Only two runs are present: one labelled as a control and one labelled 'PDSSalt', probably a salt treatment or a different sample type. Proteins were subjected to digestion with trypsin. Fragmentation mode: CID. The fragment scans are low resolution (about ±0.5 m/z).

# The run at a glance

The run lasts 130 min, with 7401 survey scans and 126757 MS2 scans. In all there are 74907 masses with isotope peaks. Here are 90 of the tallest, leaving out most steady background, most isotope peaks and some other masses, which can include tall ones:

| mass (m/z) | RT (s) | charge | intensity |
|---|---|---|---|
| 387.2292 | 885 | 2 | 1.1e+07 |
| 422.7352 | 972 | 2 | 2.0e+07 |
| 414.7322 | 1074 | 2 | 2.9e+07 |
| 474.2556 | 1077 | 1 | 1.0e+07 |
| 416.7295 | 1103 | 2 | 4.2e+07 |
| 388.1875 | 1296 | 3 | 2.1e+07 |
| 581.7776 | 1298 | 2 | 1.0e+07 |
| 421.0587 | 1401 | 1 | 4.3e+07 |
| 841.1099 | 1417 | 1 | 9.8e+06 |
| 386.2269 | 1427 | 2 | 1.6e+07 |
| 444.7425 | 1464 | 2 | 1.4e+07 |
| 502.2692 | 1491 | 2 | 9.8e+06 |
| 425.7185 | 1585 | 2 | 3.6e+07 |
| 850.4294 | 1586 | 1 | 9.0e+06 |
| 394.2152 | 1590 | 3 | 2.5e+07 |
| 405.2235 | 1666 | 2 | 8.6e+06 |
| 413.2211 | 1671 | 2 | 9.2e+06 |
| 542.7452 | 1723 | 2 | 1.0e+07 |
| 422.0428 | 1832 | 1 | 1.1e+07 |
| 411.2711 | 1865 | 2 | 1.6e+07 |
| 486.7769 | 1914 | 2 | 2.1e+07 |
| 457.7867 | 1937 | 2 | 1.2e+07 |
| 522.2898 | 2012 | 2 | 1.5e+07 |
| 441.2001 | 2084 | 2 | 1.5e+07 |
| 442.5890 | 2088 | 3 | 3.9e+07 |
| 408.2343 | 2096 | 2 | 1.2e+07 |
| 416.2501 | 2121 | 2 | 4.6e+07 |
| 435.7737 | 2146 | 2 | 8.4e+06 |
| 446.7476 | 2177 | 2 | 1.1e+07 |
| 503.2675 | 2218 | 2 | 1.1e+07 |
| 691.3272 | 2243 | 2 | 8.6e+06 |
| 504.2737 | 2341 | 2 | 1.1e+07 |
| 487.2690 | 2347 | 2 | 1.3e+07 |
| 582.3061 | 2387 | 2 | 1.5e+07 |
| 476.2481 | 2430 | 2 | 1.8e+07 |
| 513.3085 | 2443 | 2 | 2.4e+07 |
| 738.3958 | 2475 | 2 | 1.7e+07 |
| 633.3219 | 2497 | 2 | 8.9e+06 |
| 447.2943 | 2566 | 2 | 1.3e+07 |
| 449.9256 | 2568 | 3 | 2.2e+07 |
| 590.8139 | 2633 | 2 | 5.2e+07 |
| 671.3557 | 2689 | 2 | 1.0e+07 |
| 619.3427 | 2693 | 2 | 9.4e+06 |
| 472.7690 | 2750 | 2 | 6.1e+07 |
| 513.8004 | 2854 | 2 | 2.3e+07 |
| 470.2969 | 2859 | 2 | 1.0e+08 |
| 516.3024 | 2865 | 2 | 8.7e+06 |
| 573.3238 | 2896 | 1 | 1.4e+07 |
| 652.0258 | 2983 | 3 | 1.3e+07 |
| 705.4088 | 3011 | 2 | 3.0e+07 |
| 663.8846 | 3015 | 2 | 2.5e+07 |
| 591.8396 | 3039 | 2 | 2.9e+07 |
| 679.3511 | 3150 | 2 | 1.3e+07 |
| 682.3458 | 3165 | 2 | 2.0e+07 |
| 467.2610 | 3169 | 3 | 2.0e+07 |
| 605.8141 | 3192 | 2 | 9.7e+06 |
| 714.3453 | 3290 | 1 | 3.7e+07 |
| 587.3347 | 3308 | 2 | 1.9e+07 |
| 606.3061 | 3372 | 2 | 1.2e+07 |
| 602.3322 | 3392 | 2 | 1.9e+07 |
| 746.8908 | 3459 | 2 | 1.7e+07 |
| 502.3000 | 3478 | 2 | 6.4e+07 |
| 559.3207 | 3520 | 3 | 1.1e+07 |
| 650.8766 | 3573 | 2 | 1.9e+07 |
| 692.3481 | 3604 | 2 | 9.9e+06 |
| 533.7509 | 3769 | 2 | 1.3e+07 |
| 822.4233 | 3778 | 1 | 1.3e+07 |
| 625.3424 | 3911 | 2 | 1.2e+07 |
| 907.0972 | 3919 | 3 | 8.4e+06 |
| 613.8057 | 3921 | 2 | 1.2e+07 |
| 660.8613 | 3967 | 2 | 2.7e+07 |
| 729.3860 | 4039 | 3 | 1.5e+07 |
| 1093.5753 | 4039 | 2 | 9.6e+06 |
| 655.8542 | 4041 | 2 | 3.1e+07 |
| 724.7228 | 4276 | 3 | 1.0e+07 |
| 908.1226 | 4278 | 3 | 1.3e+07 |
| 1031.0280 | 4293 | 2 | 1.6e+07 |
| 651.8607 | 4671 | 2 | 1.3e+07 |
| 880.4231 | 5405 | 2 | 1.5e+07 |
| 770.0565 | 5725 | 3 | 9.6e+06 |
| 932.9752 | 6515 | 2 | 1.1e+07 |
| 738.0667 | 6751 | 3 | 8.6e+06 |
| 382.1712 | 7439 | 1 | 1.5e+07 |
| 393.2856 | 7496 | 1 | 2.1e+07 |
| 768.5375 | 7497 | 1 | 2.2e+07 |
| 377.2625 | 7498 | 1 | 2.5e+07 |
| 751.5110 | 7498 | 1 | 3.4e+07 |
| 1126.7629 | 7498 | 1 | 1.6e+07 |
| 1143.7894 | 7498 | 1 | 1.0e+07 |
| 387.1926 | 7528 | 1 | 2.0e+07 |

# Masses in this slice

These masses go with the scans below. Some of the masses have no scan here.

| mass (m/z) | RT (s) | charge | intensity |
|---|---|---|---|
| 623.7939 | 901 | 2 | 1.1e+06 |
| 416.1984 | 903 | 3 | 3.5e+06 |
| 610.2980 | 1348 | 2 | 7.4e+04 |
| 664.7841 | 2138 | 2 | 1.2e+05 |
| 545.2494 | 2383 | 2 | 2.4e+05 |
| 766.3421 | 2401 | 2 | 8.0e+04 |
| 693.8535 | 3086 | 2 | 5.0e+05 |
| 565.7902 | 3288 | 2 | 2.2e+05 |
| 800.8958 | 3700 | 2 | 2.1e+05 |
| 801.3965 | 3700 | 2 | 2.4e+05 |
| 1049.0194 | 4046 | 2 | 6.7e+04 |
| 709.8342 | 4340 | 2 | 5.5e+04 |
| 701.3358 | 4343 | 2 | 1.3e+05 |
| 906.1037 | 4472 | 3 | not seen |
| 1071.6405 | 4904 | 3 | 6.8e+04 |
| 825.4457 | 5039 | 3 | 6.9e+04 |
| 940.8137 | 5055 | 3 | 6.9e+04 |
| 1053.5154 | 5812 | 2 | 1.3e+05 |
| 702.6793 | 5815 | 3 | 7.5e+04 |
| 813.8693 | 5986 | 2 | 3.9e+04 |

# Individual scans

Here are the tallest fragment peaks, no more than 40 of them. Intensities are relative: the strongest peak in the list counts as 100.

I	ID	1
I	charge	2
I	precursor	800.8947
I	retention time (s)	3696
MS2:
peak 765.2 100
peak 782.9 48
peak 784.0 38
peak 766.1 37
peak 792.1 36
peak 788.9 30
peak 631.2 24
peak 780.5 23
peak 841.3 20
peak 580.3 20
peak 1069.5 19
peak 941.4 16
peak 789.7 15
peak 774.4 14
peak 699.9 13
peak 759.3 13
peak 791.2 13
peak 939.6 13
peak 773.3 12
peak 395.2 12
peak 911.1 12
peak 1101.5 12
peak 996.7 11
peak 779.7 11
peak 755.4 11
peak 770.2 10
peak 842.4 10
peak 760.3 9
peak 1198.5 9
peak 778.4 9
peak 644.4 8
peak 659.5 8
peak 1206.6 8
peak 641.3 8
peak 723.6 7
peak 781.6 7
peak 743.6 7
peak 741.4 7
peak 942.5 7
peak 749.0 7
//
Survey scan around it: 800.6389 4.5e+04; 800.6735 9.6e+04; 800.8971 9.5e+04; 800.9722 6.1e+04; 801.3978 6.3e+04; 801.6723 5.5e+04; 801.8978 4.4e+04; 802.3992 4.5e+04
Match: TTSLEQDANFVFTK
Confidence: firm
Ion assignments:
y(3)+ 395.2
y(5)+ 641.3
y(12)++ 699.9
y(13)-H2O++ 741.4
y(6)+ 755.4
prec-H2O++ 792.1
y(8)+ 941.4
y(9)+ 1069.5
y(10)+ 1198.5
b(11)+ 1206.6

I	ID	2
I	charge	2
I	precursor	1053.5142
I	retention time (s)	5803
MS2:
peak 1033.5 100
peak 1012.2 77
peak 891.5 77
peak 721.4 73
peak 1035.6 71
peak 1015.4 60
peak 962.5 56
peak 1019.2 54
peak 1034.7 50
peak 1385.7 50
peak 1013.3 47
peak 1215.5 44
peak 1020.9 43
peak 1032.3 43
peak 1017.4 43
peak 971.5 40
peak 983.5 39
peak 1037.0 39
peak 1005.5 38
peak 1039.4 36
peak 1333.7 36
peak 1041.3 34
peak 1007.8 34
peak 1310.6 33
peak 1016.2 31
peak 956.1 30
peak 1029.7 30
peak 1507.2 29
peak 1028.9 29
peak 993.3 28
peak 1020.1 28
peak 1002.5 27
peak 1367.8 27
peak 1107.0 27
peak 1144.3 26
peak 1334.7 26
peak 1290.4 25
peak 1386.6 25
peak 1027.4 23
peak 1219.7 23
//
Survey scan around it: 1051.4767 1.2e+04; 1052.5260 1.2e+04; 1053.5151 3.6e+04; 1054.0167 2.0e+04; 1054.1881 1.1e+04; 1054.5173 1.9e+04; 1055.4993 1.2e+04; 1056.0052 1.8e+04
Match: DQDDWINSVAAGLGTGALFR
Confidence: good
Ion assignments:
y(7)+ 721.4
y(9)+ 891.5
y(10)+ 962.5
y(11)+ 1033.5
y(11)+ isotope 1034.7
b(11)+ 1215.5
y(13)+ 1219.7
y(14)+ 1333.7
y(14)+ isotope 1334.7
b(13)+ 1385.7
b(13)+ isotope 1386.6

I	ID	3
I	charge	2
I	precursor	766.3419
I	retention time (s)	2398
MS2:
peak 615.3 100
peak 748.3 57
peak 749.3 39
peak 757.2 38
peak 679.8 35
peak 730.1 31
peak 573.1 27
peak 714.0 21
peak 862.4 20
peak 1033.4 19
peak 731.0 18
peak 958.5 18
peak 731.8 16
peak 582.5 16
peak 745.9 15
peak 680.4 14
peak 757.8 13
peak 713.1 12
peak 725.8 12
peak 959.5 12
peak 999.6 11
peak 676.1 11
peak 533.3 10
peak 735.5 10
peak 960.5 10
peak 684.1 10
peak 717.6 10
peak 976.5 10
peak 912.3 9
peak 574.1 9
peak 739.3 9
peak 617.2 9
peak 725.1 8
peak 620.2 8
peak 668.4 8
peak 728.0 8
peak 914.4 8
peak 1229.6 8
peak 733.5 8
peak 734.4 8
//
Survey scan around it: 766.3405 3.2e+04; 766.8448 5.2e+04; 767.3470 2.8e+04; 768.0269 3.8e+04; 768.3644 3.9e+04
Match: (ac)-MEPVGGGGGGASSAAER
Confidence: firm
Ion assignments:
y(5)+ 533.3
y(15)++ 615.3
y(6)+ 620.2
y(16)++ 679.8
y(8)+ 748.3
prec-H2O++ 757.2
y(10)+ 862.4
b(11)+ 912.3
y(12)-H2O+ 958.5
y(12)-H2O+ isotope 959.5
y(12)+ 976.5
y(13)+ 1033.4
y(15)+ 1229.6

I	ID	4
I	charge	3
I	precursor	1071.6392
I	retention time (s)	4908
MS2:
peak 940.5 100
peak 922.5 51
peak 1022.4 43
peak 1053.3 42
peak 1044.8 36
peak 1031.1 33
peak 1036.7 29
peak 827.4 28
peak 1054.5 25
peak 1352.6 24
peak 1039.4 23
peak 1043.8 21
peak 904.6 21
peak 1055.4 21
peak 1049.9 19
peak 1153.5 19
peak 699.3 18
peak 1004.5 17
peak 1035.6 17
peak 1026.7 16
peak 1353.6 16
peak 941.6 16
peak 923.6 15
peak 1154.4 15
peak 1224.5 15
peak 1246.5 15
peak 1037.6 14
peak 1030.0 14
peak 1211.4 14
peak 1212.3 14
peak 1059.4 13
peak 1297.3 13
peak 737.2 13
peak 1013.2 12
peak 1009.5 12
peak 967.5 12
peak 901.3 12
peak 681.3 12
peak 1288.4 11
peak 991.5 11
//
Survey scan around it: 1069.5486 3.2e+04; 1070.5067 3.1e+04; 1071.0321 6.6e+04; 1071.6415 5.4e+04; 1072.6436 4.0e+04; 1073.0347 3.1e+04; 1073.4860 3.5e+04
Match: unassigned

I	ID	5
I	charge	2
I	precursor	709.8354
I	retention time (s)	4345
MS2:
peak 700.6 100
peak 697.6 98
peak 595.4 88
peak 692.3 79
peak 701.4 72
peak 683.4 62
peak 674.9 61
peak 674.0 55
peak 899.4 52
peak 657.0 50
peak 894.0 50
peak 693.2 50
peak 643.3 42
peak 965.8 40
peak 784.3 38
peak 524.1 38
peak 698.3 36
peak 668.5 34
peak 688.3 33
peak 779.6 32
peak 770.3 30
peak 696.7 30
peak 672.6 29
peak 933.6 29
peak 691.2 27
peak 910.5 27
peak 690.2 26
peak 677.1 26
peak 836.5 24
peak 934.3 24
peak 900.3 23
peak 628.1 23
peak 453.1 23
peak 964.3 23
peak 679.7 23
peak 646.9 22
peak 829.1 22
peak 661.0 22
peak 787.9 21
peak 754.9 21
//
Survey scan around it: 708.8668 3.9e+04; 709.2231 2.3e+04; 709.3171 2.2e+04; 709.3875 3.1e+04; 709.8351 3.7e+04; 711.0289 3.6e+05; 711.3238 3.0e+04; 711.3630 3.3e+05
Match: INYQEFVAMM(ox)R picked at isotope +1
Confidence: tentative
Also possible: INYQEFVAM(ox)MR picked at isotope +1 (tentative)
Ion assignments (first sequence):
y(3)+ 453.1
y(4)+ 524.1
prec-H2O++ 700.6
y(6)+ 770.3
y(7)+ 899.4
y(7)+ isotope 900.3

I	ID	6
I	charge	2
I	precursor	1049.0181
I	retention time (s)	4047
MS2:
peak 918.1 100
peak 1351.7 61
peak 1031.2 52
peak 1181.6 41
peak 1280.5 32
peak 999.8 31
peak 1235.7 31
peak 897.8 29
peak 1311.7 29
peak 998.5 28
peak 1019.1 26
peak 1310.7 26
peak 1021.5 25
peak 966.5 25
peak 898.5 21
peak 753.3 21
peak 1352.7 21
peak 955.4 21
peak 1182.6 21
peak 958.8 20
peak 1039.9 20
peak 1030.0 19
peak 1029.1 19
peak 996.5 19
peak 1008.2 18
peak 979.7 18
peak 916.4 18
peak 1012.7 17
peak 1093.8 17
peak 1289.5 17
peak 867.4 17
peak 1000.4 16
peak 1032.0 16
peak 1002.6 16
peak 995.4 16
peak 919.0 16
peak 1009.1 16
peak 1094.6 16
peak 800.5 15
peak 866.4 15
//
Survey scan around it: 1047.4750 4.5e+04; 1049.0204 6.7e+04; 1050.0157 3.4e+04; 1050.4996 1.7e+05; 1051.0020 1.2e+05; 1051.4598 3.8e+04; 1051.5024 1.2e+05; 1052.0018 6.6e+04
Match: ADNASSTVAVDSLLNYETVK
Confidence: good
Ion assignments:
y(6)+ 753.3
y(7)+ 866.4
b(10)+ 916.4
prec-H2O++ 1039.9
y(10)+ 1181.6
y(10)+ isotope 1182.6
y(11)+ 1280.5
y(12)+ 1351.7
y(12)+ isotope 1352.7

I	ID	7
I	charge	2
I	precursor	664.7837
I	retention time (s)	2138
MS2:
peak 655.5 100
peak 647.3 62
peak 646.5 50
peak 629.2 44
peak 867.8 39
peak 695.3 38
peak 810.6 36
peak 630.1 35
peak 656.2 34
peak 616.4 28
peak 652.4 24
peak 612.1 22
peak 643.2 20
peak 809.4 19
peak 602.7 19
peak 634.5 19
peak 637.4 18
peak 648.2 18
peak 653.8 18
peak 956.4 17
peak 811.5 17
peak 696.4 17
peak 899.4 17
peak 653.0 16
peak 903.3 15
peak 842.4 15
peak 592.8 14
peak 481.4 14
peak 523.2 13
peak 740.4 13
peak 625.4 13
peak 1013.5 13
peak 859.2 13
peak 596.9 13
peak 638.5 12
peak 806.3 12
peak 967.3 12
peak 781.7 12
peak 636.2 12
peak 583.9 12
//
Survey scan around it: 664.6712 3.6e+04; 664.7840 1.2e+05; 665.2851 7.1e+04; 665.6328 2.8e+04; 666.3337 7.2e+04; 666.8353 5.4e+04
Match: SGGGGGGGFGDSGFGR
Confidence: firm
Ion assignments:
y(5)+ 523.2
y(14)++ 592.8
prec-H2O++ 655.5
y(7)+ 695.3
y(7)+ isotope 696.4
b(11)+ 806.3
y(8)+ 842.4
y(9)+ 899.4
y(10)+ 956.4
y(11)+ 1013.5

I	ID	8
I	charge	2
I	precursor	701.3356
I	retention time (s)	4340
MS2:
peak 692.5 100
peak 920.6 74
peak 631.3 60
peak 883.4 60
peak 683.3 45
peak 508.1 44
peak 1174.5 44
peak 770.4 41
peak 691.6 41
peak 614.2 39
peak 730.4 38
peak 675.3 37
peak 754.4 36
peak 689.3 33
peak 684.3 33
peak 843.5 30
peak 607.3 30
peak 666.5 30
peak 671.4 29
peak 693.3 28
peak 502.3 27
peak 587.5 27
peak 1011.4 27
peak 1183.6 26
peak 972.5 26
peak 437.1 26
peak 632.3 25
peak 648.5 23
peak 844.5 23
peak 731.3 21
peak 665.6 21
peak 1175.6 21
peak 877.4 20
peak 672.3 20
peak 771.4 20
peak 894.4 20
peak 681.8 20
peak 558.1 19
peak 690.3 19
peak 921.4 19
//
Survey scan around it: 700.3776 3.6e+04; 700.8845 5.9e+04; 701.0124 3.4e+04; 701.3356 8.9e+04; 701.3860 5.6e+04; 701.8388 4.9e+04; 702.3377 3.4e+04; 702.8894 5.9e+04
Match: INYQEFVAMMR
Confidence: firm
Ion assignments:
y(3)+ 437.1
b(4)-NH3+ 502.3
y(4)+ 508.1
y(5)+ 607.3
prec-H2O++ 692.5
y(6)+ 754.4
b(7)-NH3+ 877.4
y(7)+ 883.4
b(7)+ 894.4
y(8)+ 1011.4
y(9)+ 1174.5
y(9)+ isotope 1175.6

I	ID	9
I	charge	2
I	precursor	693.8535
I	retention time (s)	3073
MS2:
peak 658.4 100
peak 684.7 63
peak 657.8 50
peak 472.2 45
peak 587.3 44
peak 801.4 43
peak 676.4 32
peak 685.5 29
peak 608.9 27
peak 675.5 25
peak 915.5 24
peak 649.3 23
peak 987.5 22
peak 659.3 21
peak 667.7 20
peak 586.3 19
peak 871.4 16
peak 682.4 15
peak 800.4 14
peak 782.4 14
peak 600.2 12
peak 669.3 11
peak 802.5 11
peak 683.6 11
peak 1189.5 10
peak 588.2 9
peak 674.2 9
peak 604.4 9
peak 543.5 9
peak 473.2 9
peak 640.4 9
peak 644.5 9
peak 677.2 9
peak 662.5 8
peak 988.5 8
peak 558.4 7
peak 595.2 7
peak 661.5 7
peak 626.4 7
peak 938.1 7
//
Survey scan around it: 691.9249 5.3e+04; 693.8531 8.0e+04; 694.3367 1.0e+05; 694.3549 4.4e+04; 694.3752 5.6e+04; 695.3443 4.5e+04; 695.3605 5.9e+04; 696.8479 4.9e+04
Match: AVTQWTLDPAER
Confidence: firm
Ion assignments:
y(4)+ 472.2
y(4)+ isotope 473.2
b(5)+ 586.3
y(5)+ 587.3
y(5)+ isotope 588.2
y(10)++ 608.9
y(11)++ 658.4
b(6)-H2O+ 669.3
prec-H2O++ 684.7
b(7)-H2O+ 782.4
b(7)+ 800.4
y(7)+ 801.4
y(7)+ isotope 802.5
b(8)+ 915.5
y(8)+ 987.5
y(8)+ isotope 988.5

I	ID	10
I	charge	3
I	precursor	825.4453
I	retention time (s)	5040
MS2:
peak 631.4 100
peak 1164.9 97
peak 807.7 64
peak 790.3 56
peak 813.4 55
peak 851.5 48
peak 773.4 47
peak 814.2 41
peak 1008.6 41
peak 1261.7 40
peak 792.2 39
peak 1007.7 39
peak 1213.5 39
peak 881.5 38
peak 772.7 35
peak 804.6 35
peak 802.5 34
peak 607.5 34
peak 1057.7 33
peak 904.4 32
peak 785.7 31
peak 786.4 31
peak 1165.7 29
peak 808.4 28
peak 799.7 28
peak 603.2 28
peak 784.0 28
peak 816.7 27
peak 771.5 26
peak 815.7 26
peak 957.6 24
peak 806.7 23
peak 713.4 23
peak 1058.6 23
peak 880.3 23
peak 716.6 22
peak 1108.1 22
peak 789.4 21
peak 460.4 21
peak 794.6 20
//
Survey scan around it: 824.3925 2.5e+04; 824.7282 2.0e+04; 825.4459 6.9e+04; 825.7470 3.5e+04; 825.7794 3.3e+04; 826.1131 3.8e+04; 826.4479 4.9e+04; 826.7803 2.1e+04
Match: RPQYAGVVNDIPFLMGNAASLLK
Confidence: good
Ion assignments:
y(4)+ 460.4
b(11)++ 607.5
y(12)++ 631.4
y(7)+ 716.6
y(8)+ 773.4
b(14)++ 786.4
y(15)++ 802.5
b(15)++ 851.5
b(16)++ 880.3
y(9)+ 904.4
b(21)++ 1108.1
b(22)++ 1164.9
b(11)+ 1213.5
y(12)+ 1261.7

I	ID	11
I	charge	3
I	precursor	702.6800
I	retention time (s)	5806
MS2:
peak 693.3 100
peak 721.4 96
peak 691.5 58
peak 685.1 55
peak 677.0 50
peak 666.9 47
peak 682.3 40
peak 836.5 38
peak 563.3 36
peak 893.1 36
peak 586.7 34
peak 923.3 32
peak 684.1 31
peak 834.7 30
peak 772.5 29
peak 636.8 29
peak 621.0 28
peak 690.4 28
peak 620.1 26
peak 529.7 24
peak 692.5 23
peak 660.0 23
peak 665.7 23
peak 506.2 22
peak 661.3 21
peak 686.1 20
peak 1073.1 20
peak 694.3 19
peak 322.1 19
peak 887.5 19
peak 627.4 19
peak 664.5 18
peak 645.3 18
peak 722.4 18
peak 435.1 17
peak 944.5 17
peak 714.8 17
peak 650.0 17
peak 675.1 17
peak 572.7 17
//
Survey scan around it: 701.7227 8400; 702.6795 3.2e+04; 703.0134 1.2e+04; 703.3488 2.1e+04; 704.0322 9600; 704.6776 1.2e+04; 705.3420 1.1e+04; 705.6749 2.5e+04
Match: DQDDWINSVAAGLGTGALFR
Confidence: firm
Ion assignments:
y(2)+ 322.1
y(3)+ 435.1
y(4)+ 506.2
y(5)+ 563.3
b(10)++ 572.7
b(12)++ 636.8
y(6)+ 664.5
b(13)++ 693.3
y(15)-H2O++ 714.8
y(7)+ 721.4
y(7)+ isotope 722.4
b(15)++ 772.5
y(8)+ 834.7
b(17)++ 836.5
b(7)+ 887.5
b(18)++ 893.1

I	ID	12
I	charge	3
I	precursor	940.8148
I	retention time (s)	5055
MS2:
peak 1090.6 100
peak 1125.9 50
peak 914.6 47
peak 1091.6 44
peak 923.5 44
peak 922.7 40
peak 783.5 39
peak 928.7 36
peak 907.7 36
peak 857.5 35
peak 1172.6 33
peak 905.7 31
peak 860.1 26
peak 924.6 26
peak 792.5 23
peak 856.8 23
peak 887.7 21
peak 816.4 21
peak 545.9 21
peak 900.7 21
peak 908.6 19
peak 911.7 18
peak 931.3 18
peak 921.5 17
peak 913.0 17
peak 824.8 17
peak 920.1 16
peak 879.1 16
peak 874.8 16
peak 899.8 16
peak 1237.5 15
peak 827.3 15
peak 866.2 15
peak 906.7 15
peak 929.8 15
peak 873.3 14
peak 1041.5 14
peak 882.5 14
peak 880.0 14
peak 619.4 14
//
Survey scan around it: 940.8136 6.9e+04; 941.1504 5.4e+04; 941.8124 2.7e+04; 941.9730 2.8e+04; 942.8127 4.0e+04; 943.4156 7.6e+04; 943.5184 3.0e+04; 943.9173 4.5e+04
Match: AAAAGGITTLVDMPLNSFPSTVSEETLK
Confidence: good
Ion assignments:
y(10)++ 545.9
y(5)+ 619.4
b(17)-H2O++ 783.5
b(17)++ 792.5
y(15)++ 824.8
b(10)+ 827.3
b(18)++ 866.2
b(19)-H2O++ 905.7
b(19)++ 914.6
b(12)+ 1041.5
y(10)+ 1090.6
y(10)+ isotope 1091.6
b(13)+ 1172.6
y(11)+ 1237.5

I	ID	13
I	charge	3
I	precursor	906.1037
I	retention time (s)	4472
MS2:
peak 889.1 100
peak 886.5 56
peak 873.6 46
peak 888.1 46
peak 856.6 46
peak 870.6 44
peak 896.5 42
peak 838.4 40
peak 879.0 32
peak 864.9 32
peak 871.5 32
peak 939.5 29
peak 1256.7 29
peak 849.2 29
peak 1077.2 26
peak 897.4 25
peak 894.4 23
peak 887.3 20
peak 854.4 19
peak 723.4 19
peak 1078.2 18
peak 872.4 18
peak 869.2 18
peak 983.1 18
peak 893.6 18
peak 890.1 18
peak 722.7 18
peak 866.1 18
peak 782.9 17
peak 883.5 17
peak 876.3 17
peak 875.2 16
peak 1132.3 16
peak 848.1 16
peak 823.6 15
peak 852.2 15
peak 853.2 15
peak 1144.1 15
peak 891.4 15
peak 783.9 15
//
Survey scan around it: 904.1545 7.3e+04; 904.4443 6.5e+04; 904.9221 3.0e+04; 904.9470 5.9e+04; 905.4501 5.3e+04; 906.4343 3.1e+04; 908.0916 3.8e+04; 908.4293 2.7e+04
Match: no peptide assigned

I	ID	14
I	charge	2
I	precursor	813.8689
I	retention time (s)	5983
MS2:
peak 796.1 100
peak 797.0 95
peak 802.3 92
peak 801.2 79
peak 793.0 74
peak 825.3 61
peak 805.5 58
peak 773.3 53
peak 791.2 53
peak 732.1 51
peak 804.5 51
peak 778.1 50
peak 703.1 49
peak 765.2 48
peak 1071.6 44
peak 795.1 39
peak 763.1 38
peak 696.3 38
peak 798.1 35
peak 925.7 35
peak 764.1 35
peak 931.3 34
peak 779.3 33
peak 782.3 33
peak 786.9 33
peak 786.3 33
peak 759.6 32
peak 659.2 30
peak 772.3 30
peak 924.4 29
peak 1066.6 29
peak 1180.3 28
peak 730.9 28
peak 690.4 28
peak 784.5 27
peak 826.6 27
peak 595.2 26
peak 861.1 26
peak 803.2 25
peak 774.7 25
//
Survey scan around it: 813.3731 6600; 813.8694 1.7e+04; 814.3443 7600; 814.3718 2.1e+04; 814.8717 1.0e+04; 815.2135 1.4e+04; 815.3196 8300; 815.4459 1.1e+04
Match: (pyro)-QWEEFVETFDVSK
Confidence: good
Ion assignments:
y(5)+ 595.2
y(6)+ 696.3
b(5)+ 703.1
b(6)+ 802.3
b(6)+ isotope 803.2
prec-H2O++ 804.5
y(7)+ 825.3
y(8)+ 924.4
b(7)+ 931.3
y(9)+ 1071.6

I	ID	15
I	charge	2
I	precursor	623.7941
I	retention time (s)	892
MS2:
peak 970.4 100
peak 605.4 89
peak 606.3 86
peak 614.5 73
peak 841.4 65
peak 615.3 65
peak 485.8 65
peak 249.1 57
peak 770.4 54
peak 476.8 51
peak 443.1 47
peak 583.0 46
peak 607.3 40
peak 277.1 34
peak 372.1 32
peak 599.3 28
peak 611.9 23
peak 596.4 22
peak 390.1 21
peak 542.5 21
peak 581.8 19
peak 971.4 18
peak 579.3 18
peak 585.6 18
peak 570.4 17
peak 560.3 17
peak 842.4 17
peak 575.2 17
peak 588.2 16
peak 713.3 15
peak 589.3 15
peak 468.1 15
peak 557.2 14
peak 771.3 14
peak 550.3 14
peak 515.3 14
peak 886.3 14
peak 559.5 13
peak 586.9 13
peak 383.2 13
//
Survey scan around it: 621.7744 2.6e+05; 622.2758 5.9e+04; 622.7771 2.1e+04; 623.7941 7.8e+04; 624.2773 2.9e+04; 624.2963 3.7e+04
Match: YIEAGNSEHAR
Confidence: firm
Ion assignments:
a(2)+ 249.1
b(2)+ 277.1
y(3)+ 383.2
y(9)++ 485.8
y(10)++ 542.5
y(5)+ 599.3
prec-H2O++ 614.5
y(6)+ 713.3
y(7)+ 770.4
y(7)+ isotope 771.3
y(8)+ 841.4
y(8)+ isotope 842.4
y(9)+ 970.4
y(9)+ isotope 971.4

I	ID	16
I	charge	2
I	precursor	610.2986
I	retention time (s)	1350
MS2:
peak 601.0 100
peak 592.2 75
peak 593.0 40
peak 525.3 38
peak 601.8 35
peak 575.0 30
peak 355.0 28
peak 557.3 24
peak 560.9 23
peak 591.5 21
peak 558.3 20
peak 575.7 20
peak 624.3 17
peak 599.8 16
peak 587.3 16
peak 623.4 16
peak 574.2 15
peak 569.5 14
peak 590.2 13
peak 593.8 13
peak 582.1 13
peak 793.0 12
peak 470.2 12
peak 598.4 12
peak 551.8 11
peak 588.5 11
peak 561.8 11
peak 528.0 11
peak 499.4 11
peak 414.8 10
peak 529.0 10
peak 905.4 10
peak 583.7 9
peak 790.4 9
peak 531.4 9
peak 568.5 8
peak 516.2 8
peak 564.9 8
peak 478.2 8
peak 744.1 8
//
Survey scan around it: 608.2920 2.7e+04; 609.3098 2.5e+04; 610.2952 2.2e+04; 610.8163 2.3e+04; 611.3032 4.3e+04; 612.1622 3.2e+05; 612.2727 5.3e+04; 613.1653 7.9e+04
Match: VASGN(deam)GEQTLSR
Confidence: fair
Ion assignments:
b(6)-NH3+ 470.2
y(10)++ 525.3
y(11)++ 560.9
y(5)-NH3+ 587.3
prec-H2O++ 601.0
b(8)+ 744.1
y(7)+ 790.4
y(8)+ 905.4

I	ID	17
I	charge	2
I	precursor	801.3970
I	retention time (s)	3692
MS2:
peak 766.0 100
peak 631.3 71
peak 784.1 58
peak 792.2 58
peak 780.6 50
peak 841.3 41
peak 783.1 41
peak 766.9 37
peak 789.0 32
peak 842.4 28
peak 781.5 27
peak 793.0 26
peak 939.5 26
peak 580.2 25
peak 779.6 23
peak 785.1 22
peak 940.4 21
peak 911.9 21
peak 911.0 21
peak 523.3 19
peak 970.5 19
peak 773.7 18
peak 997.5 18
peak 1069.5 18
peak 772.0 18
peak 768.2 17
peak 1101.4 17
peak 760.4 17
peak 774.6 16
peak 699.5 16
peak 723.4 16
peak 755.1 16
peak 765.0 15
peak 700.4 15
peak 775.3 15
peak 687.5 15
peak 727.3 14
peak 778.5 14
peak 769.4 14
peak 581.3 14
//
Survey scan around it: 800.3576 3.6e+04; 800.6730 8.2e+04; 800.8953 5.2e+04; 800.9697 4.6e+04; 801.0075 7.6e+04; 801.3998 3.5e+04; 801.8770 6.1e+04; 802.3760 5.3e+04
Match: TTSLEQDANFVFTK picked at isotope +1
Confidence: tentative
Ion assignments:
prec-H2O++ 792.2
y(9)+ 1069.5

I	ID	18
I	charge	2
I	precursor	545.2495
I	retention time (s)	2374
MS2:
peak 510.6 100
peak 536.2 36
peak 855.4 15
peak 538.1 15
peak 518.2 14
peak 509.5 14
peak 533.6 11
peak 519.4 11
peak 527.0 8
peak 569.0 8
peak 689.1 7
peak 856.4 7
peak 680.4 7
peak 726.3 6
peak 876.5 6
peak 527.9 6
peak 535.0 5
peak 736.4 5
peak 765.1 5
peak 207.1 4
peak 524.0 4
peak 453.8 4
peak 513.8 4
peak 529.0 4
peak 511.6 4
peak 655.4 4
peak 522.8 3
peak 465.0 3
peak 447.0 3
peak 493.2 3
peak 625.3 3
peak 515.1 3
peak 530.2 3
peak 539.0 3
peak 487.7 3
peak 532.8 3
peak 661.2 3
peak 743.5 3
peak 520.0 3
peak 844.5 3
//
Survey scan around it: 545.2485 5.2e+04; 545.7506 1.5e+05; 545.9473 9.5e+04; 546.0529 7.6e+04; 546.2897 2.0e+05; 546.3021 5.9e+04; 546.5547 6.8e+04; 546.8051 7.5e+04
Match: AYETFEAMK
Confidence: fair
Ion assignments:
a(2)+ 207.1
y(8)++ 509.5
prec-H2O++ 536.2
y(5)+ 625.3
y(6)+ 726.3
y(7)+ 855.4
y(7)+ isotope 856.4

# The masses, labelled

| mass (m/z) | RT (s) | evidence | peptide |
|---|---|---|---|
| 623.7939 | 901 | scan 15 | YIEAGNSEHAR |
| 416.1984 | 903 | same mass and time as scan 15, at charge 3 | YIEAGNSEHAR |
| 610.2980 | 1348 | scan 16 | VASGN(deam)GEQTLSR (uncertain) |
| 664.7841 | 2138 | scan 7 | SGGGGGGGFGDSGFGR |
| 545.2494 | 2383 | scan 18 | AYETFEAMK (uncertain) |
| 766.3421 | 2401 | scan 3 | (ac)-MEPVGGGGGGASSAAER |
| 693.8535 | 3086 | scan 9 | AVTQWTLDPAER |
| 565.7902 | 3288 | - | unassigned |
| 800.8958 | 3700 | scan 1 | TTSLEQDANFVFTK |
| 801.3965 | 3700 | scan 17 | TTSLEQDANFVFTK picked at isotope +1 (only a guess) |
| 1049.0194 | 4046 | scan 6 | ADNASSTVAVDSLLNYETVK |
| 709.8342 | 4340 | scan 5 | INYQEFVAMM(ox)R picked at isotope +1 (site uncertain) |
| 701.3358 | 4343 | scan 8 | INYQEFVAMMR |
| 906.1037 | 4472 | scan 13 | unassigned |
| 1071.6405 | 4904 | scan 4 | unassigned |
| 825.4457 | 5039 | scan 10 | RPQYAGVVNDIPFLMGNAASLLK |
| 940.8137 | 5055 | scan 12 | AAAAGGITTLVDMPLNSFPSTVSEETLK |
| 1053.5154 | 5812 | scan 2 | DQDDWINSVAAGLGTGALFR |
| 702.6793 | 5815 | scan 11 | DQDDWINSVAAGLGTGALFR |
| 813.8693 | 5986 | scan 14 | (pyro)-QWEEFVETFDVSK |